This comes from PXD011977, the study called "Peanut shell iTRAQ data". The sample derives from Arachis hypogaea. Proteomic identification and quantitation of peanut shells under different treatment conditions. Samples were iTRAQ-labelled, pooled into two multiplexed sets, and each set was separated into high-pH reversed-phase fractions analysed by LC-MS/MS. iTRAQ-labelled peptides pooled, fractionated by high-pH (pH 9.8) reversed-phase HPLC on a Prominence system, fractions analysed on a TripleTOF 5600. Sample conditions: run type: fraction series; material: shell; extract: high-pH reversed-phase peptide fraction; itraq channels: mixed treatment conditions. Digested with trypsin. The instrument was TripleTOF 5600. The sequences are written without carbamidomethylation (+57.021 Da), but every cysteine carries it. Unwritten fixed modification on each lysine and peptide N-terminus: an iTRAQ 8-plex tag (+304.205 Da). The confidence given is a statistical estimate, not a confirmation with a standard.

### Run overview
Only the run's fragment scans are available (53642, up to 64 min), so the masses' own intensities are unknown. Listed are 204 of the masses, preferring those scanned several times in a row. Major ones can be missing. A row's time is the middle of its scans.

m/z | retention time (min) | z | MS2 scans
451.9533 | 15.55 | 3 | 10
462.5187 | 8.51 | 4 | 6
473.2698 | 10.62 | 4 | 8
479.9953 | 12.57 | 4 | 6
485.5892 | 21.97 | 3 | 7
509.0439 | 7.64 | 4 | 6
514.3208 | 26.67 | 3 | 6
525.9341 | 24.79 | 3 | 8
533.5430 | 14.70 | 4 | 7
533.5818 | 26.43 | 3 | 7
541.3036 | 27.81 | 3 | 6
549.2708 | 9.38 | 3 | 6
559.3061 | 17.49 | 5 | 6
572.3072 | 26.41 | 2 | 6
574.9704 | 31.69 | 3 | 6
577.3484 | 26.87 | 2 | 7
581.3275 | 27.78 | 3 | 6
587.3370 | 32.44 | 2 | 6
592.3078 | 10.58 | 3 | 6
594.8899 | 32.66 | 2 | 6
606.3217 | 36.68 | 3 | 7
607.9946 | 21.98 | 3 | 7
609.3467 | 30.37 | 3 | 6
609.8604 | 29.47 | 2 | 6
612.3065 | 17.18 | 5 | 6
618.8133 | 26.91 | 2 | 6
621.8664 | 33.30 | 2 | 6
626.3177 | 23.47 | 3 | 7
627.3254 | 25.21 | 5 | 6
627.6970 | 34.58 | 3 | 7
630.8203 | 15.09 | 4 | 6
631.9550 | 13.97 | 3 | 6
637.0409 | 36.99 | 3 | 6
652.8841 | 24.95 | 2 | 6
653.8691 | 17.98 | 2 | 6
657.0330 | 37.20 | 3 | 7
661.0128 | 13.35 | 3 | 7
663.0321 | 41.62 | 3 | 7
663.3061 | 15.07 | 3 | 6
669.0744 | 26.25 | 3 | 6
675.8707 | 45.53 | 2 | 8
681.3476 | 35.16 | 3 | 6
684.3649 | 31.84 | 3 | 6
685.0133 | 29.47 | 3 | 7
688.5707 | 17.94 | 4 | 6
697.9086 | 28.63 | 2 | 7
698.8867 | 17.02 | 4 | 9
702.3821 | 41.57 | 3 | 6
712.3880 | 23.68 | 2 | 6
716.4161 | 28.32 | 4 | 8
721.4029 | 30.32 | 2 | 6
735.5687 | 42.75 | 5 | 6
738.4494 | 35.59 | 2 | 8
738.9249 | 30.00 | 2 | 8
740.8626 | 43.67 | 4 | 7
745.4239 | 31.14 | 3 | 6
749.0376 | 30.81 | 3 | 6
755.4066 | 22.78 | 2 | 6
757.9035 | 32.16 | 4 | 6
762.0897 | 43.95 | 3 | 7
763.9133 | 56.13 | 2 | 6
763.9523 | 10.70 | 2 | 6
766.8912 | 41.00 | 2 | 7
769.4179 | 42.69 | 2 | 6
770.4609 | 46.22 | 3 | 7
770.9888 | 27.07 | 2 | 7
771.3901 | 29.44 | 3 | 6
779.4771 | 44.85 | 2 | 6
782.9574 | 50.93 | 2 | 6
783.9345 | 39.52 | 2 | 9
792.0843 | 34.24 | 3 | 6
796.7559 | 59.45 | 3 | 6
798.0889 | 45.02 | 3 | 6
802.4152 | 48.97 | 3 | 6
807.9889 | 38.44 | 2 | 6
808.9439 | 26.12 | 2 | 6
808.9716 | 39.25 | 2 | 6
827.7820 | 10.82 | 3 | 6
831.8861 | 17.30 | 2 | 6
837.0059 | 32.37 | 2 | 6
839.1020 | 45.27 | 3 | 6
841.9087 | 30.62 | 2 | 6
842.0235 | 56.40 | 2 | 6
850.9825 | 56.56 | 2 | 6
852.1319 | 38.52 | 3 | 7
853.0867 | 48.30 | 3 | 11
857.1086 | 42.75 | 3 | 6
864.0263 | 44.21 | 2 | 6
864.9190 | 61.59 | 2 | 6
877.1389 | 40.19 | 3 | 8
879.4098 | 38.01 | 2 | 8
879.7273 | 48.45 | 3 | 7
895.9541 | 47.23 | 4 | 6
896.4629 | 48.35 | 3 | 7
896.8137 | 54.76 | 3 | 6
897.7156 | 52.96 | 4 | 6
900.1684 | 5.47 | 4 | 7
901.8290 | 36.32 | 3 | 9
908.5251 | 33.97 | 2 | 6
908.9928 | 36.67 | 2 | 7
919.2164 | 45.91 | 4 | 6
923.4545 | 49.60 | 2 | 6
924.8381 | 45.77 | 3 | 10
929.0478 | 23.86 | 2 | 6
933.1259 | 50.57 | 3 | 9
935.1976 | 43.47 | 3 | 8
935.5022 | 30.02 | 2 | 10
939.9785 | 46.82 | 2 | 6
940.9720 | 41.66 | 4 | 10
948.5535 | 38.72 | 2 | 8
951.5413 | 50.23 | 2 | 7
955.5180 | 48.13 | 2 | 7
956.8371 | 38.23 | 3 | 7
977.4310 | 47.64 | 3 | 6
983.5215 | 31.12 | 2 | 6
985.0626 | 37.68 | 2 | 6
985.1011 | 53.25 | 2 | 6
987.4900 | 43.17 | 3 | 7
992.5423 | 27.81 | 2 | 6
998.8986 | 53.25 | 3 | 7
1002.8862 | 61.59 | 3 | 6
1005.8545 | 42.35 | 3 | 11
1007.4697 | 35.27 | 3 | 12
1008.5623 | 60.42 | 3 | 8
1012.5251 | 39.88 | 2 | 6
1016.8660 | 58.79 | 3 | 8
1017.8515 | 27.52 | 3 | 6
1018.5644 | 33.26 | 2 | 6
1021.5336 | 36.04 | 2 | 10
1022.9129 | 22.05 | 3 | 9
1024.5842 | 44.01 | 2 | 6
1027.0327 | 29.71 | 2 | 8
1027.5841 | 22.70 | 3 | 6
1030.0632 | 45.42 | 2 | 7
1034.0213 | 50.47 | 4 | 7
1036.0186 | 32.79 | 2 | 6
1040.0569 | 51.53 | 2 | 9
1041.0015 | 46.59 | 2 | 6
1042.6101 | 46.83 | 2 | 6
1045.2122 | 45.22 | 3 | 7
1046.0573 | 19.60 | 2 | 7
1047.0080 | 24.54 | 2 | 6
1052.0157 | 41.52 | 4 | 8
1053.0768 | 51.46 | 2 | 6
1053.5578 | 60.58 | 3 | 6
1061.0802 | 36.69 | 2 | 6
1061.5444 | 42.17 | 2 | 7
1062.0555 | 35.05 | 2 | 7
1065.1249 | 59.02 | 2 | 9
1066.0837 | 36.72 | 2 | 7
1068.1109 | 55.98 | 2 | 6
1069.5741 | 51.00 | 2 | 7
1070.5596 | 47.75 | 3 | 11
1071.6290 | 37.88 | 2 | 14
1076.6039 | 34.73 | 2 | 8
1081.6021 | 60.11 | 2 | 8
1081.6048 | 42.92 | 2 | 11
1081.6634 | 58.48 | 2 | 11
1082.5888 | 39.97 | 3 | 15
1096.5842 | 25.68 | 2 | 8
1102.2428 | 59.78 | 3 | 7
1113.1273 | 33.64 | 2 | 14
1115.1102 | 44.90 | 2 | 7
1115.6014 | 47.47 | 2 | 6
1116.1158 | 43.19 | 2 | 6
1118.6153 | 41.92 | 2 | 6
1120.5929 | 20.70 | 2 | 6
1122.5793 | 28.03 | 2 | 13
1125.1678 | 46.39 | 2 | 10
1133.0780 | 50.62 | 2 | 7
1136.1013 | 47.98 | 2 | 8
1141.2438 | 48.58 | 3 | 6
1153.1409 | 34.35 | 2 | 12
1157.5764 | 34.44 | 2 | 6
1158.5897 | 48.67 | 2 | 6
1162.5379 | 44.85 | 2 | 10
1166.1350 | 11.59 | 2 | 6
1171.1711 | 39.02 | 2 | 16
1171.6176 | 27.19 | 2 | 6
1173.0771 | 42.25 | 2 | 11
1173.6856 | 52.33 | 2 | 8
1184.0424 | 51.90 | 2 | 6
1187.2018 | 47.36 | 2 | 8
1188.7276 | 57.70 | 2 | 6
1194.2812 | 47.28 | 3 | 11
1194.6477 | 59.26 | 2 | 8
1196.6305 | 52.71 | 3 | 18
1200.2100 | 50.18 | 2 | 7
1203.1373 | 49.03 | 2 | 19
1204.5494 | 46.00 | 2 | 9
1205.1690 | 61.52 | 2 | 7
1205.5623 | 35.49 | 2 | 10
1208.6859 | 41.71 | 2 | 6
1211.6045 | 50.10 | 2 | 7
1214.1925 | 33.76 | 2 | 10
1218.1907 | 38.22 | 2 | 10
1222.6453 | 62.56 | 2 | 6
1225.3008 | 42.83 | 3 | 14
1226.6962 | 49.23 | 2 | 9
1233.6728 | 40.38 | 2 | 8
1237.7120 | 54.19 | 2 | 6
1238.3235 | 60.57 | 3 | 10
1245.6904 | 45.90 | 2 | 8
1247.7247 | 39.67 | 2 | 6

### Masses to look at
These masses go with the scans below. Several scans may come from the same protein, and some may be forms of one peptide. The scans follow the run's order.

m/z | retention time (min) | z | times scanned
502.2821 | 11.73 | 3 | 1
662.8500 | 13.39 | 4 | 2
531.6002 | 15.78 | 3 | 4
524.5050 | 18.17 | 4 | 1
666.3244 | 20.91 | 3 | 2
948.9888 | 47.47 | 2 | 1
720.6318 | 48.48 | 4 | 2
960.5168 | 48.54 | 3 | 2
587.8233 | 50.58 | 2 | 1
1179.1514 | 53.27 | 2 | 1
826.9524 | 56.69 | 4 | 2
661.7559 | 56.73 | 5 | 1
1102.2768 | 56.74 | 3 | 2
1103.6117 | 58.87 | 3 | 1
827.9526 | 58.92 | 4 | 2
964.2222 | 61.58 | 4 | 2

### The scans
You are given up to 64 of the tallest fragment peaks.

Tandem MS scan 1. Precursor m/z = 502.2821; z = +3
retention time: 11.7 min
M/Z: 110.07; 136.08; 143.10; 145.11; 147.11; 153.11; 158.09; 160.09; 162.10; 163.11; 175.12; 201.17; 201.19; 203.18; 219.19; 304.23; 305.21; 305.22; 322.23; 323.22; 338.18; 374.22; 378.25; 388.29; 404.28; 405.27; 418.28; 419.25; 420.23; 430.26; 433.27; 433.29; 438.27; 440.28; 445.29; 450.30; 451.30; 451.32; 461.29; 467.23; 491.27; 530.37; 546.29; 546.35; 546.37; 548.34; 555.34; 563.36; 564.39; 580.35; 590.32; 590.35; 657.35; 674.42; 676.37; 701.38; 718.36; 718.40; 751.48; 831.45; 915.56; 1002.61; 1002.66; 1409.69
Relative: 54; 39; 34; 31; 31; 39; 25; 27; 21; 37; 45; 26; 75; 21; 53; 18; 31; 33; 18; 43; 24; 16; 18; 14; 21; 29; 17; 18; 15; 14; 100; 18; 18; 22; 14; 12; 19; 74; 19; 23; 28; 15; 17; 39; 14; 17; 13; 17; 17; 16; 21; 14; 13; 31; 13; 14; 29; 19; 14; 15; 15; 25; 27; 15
Assignments:
- 175.12: y1
- 491.27: y4
- 590.32: y5
- 718.40: y6
- 433.27: b1
- 546.35: b2
- 674.42: b3
- 915.56: b5
- 158.09: y1-NH3
- 405.27: a1
Top candidate: QLQLQVQSTR 99%
Protein: Mitochondrial adenine nucleotide transporter BTL3 (Ahy_A07g033519, A0A445C9G9)

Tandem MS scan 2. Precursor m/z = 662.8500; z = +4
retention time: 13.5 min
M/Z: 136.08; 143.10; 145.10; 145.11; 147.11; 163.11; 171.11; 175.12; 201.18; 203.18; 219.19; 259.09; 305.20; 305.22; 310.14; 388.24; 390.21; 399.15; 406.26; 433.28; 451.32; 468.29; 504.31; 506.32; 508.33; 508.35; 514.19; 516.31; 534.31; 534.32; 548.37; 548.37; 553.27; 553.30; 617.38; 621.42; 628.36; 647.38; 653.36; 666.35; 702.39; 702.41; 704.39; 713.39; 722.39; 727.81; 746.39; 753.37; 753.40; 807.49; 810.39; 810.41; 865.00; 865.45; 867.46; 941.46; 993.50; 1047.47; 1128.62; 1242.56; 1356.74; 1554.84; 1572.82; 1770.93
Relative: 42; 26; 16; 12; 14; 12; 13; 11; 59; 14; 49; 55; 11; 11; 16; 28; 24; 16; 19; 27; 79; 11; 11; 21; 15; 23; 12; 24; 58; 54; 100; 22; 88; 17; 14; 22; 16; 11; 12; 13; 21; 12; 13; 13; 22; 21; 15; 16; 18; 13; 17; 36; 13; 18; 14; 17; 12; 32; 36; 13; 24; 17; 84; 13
Assignments:
- 451.32: y1
- 548.37: y2
- 1128.62: b4
- 1356.74: b6
- 722.39: b7++
- 1572.82: b8
- 1770.93: b10
- 713.39: b7-H2O++
- 1554.84: b8-H2O
Top candidate: KFEDLDSEPTESNPK 90%
Protein: K Homology domain-containing protein (Ahy_A05g024797, A0A445D6N7)

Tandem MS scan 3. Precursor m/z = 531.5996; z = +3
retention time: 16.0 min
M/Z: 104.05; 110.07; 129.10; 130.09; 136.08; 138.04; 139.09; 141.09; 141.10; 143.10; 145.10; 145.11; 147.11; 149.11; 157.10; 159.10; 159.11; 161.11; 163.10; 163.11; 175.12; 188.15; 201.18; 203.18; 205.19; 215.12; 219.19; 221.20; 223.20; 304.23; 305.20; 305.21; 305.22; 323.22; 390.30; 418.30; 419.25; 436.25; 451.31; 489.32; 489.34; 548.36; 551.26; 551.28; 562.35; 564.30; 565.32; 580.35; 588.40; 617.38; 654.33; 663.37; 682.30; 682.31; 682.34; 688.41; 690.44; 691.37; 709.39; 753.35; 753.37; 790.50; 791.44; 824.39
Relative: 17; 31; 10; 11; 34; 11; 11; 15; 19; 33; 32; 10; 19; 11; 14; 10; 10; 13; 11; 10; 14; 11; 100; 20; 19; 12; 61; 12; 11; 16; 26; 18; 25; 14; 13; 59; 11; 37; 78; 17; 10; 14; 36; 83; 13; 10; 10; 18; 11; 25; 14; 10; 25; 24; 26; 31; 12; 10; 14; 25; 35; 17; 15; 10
Assignments:
- 451.31: y1
- 580.35: y2
- 709.39: y3
- 436.25: b1
- 551.28: b2
- 682.31: b3
- 753.37: b4
- 562.35: y2-H2O
- 654.33: a3
- 104.05: immonium M
- 305.21: cleaved tag
Top candidate: MDMAMEEK 99%
Protein: XS domain-containing protein (Ahy_A03g011363, A0A445DQL1)

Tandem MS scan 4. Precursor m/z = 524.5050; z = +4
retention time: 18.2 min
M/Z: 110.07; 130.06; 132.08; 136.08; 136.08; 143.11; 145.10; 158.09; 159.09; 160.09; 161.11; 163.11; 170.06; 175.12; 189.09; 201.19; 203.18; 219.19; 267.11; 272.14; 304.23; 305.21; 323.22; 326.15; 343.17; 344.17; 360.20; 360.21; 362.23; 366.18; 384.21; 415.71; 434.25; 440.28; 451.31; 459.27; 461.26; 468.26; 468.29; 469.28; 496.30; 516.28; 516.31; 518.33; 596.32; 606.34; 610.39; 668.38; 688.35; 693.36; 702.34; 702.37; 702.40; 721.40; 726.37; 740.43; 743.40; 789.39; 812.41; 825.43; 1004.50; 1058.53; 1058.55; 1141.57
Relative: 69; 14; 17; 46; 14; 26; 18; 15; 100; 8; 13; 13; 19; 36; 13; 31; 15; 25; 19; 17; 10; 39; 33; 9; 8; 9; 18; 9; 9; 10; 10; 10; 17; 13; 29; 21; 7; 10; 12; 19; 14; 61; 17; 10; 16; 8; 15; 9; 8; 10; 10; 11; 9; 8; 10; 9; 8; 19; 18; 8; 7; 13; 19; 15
Assignments:
- 175.12: y1
- 360.20: y3
- 459.27: y4
- 516.28: y5
- 702.37: y6
- 789.39: y7
- 743.40: b4
- 415.71: b5++
- 1058.55: b7
- 158.09: y1-NH3
- 272.14: y2-NH3
- 343.17: y3-NH3
- 812.41: b5-H2O
- 1141.57: b8-H2O
- 688.35: b10-H2O++
- 110.07: immonium H
- 159.09: immonium W
Top candidate: HETASIDTFSWGVANR 98%
Protein: Glutamine synthetase (Ahy_A04g021317, A0A445DJX1)

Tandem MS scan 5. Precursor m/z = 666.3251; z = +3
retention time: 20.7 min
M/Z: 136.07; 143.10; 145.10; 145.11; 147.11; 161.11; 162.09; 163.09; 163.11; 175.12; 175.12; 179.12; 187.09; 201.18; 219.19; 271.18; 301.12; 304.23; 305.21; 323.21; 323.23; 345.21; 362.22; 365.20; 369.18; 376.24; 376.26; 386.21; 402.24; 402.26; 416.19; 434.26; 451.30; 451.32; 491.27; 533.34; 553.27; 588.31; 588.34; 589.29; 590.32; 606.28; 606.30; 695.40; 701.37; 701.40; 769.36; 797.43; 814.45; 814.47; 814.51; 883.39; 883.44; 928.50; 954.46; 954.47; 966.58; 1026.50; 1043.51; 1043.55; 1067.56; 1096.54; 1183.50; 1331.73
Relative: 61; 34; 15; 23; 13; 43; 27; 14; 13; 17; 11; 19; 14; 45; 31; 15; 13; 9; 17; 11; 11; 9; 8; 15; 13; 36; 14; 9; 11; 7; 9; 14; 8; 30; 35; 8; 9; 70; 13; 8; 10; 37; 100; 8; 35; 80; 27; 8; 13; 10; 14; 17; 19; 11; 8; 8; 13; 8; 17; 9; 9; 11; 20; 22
Assignments:
- 402.24: y3
- 588.31: y5
- 701.40: y6
- 814.47: y7
- 1043.55: y9
- 491.27: b2
- 606.30: b3
- 769.36: b4
- 954.46: b6
- 1183.50: b8
- 271.18: y2-NH3
- 1026.50: y9-NH3
- 136.07: immonium Y
- 305.21: cleaved tag
Top candidate: ADDYNAN(deam)NIIGENLR 80%; alternatively ADDYNANN(deam)IIGENLR 15%
The peaks do not settle the modification site.
Protein: XS domain-containing protein (Ahy_A03g011363, A0A445DQL1)

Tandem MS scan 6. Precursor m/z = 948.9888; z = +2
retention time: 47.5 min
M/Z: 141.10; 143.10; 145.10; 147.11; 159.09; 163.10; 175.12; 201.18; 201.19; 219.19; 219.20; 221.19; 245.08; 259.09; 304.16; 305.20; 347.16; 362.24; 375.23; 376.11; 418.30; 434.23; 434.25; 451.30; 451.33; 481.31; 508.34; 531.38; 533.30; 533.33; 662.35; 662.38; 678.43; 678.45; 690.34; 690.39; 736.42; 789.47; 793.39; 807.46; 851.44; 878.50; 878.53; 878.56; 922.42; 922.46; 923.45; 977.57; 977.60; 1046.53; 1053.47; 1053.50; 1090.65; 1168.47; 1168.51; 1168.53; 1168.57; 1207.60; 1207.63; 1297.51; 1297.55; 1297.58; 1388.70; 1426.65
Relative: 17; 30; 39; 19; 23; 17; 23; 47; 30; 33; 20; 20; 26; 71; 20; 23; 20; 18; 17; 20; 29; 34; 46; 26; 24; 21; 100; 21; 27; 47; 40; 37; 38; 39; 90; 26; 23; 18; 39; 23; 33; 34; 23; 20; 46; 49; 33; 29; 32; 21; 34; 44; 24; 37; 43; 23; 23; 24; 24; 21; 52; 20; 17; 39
Assignments:
- 175.12: y1
- 375.23: y3
- 1046.53: y8
- 1388.70: y11
- 362.24: b1
- 736.42: b4
- 851.44: b5
- 1207.63: b8
- 481.31: a2
- 159.09: immonium W
Top candidate: GFLNDLQDWELSR 90%
Protein: RNA polymerase II-associated protein (DS421_19g651050, A0A6B9V986)

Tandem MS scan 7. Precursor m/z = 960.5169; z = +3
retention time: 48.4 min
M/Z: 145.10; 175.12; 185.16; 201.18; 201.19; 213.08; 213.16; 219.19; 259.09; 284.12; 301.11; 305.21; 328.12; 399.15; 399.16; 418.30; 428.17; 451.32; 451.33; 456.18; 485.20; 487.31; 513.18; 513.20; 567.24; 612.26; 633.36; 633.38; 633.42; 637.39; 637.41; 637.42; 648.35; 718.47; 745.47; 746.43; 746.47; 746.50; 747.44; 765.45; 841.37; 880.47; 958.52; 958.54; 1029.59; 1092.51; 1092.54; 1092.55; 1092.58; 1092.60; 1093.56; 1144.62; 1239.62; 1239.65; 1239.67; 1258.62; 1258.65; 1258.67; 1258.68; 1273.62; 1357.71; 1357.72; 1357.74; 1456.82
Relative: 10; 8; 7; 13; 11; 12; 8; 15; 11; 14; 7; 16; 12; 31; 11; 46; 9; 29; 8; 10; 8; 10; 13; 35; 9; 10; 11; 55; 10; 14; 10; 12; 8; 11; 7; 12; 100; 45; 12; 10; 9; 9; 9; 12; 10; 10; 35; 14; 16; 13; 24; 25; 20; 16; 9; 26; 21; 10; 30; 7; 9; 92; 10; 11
Assignments:
- 451.32: y1
- 637.41: y2
- 765.45: y4
- 880.47: y5
- 1092.55: y7
- 1239.62: y8
- 418.30: b1
- 633.38: b3
- 746.47: b4
- 958.54: b6
- 1029.59: b7
- 1144.62: b8
- 1258.65: b9
- 1357.72: b10
- 747.44: y4-H2O
- 487.31: b2-H2O
- 718.47: a4
- 284.12: int(PDA)
- 301.11: int(AN(deam)N)
- 612.26: int(PDAN(deam)NV)
- 305.21: cleaved tag
Top candidate: LSQLPDAN(deam)NVVIAFPDDGAWK 90%; alternatively LSQLPDANN(deam)VVIAFPDDGAWK 5%
The peaks do not settle the modification site.
Protein: ribose-phosphate diphosphokinase (Ahy_A07g031394, A0A444YEU5)

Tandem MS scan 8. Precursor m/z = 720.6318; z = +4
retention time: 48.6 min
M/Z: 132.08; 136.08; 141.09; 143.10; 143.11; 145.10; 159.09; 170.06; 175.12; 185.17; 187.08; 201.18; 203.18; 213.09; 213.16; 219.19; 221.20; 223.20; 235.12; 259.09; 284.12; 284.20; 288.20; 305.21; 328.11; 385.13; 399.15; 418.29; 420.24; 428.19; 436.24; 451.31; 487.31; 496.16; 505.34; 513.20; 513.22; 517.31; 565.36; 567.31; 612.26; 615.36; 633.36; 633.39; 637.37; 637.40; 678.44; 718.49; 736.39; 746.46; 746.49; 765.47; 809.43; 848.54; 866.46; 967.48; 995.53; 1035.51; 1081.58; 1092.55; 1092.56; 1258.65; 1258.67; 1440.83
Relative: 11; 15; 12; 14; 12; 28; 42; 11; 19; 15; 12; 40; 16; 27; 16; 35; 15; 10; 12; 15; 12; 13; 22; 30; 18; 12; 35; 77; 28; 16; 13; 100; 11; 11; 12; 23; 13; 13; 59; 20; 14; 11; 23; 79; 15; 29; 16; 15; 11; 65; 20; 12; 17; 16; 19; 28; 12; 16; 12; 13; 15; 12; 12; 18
Assignments:
- 451.31: y1
- 637.40: y2
- 765.47: y4
- 995.53: y6
- 1092.56: y7
- 418.29: b1
- 633.39: b3
- 746.46: b4
- 1258.65: b9
- 487.31: b2-H2O
- 284.12: int(PDA)
- 284.20: int(VIA)
- 328.11: int(PDD)
- 385.13: int(PDDG)
- 399.15: int(PDAN(deam))
- 513.20: int(PDAN(deam)N)
- 612.26: int(PDAN(deam)NV)
- 159.09: immonium W
Top candidate: LSQLPDAN(deam)NVVIAFPDDGAWK 45%; alternatively LSQLPDANN(deam)VVIAFPDDGAWK 40%; alternatively something else 15%
The peaks do not settle the modification site.
Protein: ribose-phosphate diphosphokinase (Ahy_A07g031394, A0A444YEU5)

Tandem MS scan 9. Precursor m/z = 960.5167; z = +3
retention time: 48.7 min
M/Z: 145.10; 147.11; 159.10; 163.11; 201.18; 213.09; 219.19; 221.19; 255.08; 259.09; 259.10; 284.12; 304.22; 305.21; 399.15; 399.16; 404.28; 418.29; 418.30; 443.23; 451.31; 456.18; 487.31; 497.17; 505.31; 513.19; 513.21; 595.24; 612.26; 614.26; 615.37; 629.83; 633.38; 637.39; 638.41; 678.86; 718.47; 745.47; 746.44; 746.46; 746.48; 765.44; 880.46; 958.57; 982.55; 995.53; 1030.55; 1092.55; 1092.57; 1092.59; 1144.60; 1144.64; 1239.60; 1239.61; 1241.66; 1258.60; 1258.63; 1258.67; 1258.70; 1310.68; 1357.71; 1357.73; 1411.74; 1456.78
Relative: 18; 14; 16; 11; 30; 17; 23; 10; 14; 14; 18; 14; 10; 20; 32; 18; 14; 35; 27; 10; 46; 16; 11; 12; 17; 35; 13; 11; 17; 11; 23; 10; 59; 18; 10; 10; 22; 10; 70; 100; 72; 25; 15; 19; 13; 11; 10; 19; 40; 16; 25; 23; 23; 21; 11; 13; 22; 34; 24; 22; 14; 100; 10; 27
Assignments:
- 451.31: y1
- 637.39: y2
- 765.44: y4
- 880.46: y5
- 1092.57: y7
- 1239.61: y8
- 1310.68: y9
- 418.30: b1
- 505.31: b2
- 633.38: b3
- 746.46: b4
- 958.57: b6
- 1144.60: b8
- 1258.67: b9
- 1357.73: b10
- 1456.78: b11
- 487.31: b2-H2O
- 615.37: b3-H2O
- 718.47: a4
- 284.12: int(PDA)
- 399.15: int(PDAN(deam))
- 612.26: int(PDAN(deam)NV)
- 305.21: cleaved tag
Top candidate: LSQLPDAN(deam)NVVIAFPDDGAWK 45%; alternatively something else 55%
Protein: ribose-phosphate diphosphokinase (Ahy_A07g031394, A0A444YEU5), if the peptide is right

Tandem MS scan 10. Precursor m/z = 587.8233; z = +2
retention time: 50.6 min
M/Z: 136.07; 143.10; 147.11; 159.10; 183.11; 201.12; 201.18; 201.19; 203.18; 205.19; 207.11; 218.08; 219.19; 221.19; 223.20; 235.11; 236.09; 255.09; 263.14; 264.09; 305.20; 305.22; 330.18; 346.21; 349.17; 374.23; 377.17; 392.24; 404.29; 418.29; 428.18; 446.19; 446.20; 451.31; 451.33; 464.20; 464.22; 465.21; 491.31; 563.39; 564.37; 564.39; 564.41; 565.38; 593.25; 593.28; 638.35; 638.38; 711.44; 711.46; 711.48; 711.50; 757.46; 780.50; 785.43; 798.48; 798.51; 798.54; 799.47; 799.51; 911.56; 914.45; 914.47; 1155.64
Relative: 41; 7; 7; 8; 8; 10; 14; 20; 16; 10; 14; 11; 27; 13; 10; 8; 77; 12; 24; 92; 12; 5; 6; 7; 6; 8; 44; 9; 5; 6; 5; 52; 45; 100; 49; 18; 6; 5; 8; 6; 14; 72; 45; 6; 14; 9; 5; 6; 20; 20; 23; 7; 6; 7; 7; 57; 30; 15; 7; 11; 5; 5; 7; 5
Assignments: no assignments
Top candidate: unknown

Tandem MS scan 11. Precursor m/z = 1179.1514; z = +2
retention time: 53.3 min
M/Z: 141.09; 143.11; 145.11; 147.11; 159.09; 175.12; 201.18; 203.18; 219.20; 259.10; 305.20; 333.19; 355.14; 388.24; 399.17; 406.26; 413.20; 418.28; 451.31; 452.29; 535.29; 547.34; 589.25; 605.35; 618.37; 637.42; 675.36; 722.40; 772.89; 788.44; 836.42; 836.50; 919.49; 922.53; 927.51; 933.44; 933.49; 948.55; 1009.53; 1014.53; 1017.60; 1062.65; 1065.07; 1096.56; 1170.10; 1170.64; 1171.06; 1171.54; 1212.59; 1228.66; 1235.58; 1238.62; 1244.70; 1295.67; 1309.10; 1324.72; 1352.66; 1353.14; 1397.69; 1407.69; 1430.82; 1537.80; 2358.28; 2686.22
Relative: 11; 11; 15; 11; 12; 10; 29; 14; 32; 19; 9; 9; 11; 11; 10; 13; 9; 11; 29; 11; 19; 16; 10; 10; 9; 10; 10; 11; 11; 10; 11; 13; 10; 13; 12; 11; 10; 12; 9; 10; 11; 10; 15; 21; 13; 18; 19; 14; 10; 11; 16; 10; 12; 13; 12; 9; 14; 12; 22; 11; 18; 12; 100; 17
Assignments:
- 451.31: y1
- 927.51: y5
- 1014.53: y6
- 1228.66: y8
- 547.34: b2
- 1244.70: b8
- 1430.82: b10
- 1096.56: y7-NH3
- 1170.64: precursor-NH3++
Top candidate: LEQLLN(deam)LDVSPYTDK 40%; alternatively LEQ(deam)LLNLDVSPYTDK 10%; alternatively something else 50%
The peaks do not settle the modification site.
Protein: Glutamine synthetase (Ahy_A04g021317, A0A445DJX1), if the peptide is right

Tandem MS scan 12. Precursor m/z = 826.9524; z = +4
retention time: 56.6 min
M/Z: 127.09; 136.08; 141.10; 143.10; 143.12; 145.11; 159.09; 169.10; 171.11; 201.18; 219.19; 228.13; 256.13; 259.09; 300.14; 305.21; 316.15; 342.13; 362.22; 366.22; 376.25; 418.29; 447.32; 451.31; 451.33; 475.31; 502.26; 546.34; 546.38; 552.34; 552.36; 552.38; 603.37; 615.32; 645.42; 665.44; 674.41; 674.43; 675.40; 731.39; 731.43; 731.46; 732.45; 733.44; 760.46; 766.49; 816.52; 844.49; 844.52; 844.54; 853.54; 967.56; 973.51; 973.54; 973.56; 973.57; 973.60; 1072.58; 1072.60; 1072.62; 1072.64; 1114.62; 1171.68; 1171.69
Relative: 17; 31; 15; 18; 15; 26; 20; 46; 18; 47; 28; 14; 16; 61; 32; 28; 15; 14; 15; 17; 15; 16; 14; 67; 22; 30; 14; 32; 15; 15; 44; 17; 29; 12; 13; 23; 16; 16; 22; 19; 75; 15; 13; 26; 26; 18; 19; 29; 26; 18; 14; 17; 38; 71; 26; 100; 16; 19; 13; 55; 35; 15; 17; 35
Assignments:
- 451.31: y1
- 552.36: y2
- 665.44: y3
- 766.49: y4
- 853.54: y5
- 967.56: y6
- 1114.62: y7
- 362.22: b1
- 475.31: b2
- 546.34: b3
- 603.37: b4
- 674.41: b5
- 731.43: b6
- 844.52: b7
- 973.56: b8
- 1072.64: b9
- 1171.69: b10
- 447.32: a2
- 816.52: a7
- 136.08: immonium Y
Top candidate: GLAGAGLEVVQYGLASTPAMFNSTLTK 99%
Protein: phosphoglucomutase (alpha-D-glucose-1,6-bisphosphate-dependent) (Ahy_A09g041484, A0A445BCX8)

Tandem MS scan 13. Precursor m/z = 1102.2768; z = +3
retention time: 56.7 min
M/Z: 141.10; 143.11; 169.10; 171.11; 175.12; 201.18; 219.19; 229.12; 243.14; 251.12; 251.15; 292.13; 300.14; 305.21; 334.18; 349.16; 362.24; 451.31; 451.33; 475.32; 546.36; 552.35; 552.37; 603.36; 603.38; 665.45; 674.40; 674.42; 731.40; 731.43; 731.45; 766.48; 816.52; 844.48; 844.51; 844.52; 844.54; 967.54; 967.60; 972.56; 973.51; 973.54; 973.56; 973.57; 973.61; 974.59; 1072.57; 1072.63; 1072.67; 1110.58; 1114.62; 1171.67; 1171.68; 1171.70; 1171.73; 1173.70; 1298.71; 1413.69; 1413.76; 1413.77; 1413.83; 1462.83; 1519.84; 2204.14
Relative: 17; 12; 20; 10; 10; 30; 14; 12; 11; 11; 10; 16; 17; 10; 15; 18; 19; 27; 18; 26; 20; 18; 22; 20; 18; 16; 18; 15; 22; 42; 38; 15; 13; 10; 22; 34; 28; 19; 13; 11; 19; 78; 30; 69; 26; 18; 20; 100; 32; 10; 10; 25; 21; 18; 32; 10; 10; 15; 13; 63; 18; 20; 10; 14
The same neutral mass as scan 12, in a different charge state and at about the same time. Recurring here: scan 12's b7, b8, b9, b10, y1, y2, y3 and y7.
Assignments:
- 451.31: y1
- 552.37: y2
- 665.45: y3
- 1114.62: y7
- 1413.77: y10
- 362.24: b1
- 475.32: b2
- 546.36: b3
- 603.38: b4
- 674.42: b5
- 731.43: b6
- 844.52: b7
- 973.56: b8
- 1072.63: b9
- 1171.70: b10
- 1462.83: b12
- 1519.84: b13
- 1298.71: y9-H2O
- 816.52: a7
Top candidate: GLAGAGLEVVQYGLASTPAMFNSTLTK 99%
Protein: phosphoglucomutase (alpha-D-glucose-1,6-bisphosphate-dependent) (Ahy_A09g041484, A0A445BCX8)

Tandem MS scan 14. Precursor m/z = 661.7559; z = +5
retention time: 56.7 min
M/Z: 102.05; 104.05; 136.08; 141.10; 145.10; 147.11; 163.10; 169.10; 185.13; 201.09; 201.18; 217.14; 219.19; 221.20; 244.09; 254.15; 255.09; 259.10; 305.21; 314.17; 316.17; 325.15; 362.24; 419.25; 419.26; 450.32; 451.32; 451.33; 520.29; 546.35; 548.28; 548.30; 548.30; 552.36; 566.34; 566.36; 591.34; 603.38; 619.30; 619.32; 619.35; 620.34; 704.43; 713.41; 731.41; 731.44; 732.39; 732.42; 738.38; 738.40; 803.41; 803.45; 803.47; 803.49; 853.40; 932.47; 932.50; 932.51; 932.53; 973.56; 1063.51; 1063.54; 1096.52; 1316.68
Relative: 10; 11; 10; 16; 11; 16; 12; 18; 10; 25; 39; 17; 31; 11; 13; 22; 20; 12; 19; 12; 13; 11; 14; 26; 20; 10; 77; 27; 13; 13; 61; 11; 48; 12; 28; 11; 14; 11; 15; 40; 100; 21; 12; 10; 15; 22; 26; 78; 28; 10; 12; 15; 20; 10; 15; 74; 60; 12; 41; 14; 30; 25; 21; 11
The same neutral mass as scan 12, in a different charge state and at about the same time. The peaks in common include that scan's b3, b6, b8, y1 and y2.
Assignments:
- 451.32: y1
- 552.36: y2
- 362.24: b1
- 546.35: b3
- 603.38: b4
- 731.44: b6
- 973.56: b8
- 102.05: immonium E
- 104.05: immonium M
- 136.08: immonium Y
Top candidate: GLAGAGLEVVQYGLASTPAMFNSTLTK 90%
Protein: phosphoglucomutase (alpha-D-glucose-1,6-bisphosphate-dependent) (Ahy_A09g041484, A0A445BCX8)

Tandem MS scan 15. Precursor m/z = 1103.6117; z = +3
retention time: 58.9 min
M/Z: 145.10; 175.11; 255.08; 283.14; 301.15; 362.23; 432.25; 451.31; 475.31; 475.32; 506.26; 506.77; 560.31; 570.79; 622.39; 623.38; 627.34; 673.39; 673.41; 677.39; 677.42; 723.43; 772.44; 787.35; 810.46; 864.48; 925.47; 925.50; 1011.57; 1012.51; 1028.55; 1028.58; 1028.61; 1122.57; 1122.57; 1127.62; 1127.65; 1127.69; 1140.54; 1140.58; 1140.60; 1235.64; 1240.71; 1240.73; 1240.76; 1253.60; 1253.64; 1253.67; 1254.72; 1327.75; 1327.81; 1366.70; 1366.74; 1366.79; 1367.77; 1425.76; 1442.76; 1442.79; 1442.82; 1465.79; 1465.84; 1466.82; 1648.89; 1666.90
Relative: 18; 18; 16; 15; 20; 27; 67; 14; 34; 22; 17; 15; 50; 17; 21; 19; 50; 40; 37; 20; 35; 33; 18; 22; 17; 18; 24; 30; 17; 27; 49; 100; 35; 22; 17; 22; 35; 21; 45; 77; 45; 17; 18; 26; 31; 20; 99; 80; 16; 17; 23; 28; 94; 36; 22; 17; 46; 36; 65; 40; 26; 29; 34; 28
Assignments:
- 432.25: y4
- 560.31: y5
- 673.39: y6
- 1028.58: y9
- 1127.65: y10
- 1240.73: y11
- 1327.75: y12
- 1442.79: y13
- 772.44: y14++
- 475.32: b2
- 622.39: b3
- 723.43: b4
- 810.46: b5
- 925.50: b6
- 1012.51: b7
- 1140.58: b8
- 1253.67: b9
- 1366.74: b10
- 1465.84: b11
- 1666.90: b13
- 1011.57: y9-NH3
- 1425.76: y13-NH3
- 1465.79: y27-NH3++
- 1122.57: b8-H2O
- 1235.64: b9-H2O
- 1648.89: b13-H2O
- 283.14: int(VNS-H2O)
- 301.15: int(VNS)
Top candidate: GLFTSDSQLLVNSVTN(deam)SLVNQLLQGSLR 55%; alternatively GLFTSDSQLLVNSVTNSLVNQLLQGSLR at M+1 30%
Either deamidation, or the instrument picked a heavier isotope.
Protein: Peroxidase (Ahy_B08g093731, A0A444Y6R0)

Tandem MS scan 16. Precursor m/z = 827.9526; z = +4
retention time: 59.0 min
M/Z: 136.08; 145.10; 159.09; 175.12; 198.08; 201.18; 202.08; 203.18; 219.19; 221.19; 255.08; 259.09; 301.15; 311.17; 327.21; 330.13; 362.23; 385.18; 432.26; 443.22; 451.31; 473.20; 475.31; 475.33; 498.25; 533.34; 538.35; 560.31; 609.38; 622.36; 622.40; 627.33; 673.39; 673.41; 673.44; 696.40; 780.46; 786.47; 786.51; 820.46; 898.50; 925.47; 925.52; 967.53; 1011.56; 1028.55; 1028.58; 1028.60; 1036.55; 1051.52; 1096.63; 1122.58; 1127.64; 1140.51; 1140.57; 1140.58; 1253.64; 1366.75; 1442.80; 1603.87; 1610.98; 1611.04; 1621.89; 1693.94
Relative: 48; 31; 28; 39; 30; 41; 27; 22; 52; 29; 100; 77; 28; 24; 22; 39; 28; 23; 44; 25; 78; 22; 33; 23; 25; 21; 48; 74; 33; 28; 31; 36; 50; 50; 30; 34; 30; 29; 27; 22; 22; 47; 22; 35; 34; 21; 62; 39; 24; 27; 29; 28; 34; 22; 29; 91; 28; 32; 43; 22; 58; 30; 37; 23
Assignments:
- 175.12: y1
- 432.26: y4
- 560.31: y5
- 673.41: y6
- 786.47: y7
- 1028.58: y9
- 1127.64: y10
- 362.23: b1
- 622.40: b3
- 1140.58: b8
- 1366.75: b10
- 1011.56: y9-NH3
- 1122.58: b8-H2O
Top candidate: GLFTSDSQLLVNSVTNSLVNQLLQGSLR at M+1 40%; alternatively GLFTSDSQLLVNSVTN(deam)SLVNQLLQGSLR 35%; alternatively GLFTSDSQLLVN(deam)SVTNSLVNQLLQGSLR 15%
Either deamidation, or the instrument picked a heavier isotope.
Protein: Peroxidase (Ahy_B08g093731, A0A444Y6R0)

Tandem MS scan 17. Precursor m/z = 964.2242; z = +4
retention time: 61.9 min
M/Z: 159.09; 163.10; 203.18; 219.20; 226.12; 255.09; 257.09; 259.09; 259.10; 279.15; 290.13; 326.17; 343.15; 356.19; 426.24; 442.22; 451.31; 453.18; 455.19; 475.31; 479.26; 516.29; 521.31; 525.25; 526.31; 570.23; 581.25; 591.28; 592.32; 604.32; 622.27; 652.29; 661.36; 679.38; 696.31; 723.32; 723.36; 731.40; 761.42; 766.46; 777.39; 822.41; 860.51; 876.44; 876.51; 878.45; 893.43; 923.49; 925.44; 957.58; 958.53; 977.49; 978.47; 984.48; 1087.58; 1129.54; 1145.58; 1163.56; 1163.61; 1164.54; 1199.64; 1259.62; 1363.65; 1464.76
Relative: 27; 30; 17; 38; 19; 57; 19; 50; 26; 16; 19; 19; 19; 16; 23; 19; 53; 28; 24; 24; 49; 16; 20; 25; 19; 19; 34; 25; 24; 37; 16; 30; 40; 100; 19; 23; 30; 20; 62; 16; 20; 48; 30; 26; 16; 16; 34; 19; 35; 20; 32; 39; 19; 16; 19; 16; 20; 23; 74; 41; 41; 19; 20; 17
Assignments: no assignments
Top candidate: not identified

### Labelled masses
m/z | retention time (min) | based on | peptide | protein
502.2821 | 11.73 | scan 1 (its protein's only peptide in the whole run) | QLQLQVQSTR | Mitochondrial adenine nucleotide transporter BTL3 (A0A445C9G9) (rests on one peptide)
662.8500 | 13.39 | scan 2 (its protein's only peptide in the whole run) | KFEDLDSEPTESNPK | K Homology domain-containing protein (A0A445D6N7) (rests on one peptide)
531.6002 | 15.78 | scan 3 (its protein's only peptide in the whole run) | MDMAMEEK | XS domain-containing protein (A0A445DQL1) (rests on one peptide)
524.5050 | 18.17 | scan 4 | HETASIDTFSWGVANR | Glutamine synthetase (A0A445DJX1)
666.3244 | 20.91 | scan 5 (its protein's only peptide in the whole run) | ADDYNAN(deam)NIIGENLR (site uncertain) | XS domain-containing protein (A0A445DQL1) (rests on one peptide)
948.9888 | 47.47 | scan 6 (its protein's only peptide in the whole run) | GFLNDLQDWELSR | RNA polymerase II-associated protein (A0A6B9V986) (rests on one peptide)
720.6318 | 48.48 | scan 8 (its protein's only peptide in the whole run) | LSQLPDAN(deam)NVVIAFPDDGAWK (site uncertain) | ribose-phosphate diphosphokinase (A0A444YEU5) (rests on one peptide)
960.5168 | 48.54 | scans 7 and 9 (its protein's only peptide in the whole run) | LSQLPDAN(deam)NVVIAFPDDGAWK (site uncertain) | ribose-phosphate diphosphokinase (A0A444YEU5) (rests on one peptide)
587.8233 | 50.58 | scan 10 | no label | -
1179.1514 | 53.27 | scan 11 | LEQLLN(deam)LDVSPYTDK (only a guess) | Glutamine synthetase (A0A445DJX1), if the peptide is right
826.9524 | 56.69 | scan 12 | GLAGAGLEVVQYGLASTPAMFNSTLTK | phosphoglucomutase (alpha-D-glucose-1,6-bisphosphate-dependent) (A0A445BCX8)
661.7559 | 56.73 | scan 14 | GLAGAGLEVVQYGLASTPAMFNSTLTK | phosphoglucomutase (alpha-D-glucose-1,6-bisphosphate-dependent) (A0A445BCX8)
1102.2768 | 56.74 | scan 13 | GLAGAGLEVVQYGLASTPAMFNSTLTK | phosphoglucomutase (alpha-D-glucose-1,6-bisphosphate-dependent) (A0A445BCX8)
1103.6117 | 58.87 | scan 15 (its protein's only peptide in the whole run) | GLFTSDSQLLVNSVTN(deam)SLVNQLLQGSLR (uncertain) | Peroxidase (A0A444Y6R0) (rests on one peptide)
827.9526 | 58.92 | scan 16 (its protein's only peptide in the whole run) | GLFTSDSQLLVNSVTNSLVNQLLQGSLR at M+1 (uncertain) | Peroxidase (A0A444Y6R0) (rests on one peptide)
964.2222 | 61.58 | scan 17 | no label | -

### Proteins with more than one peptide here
- Scans 3 and 5: 2 peptides of XS domain-containing protein (Ahy_A03g011363, A0A445DQL1). These scans cover residues 220-234 and 285-292 of its 906 residues.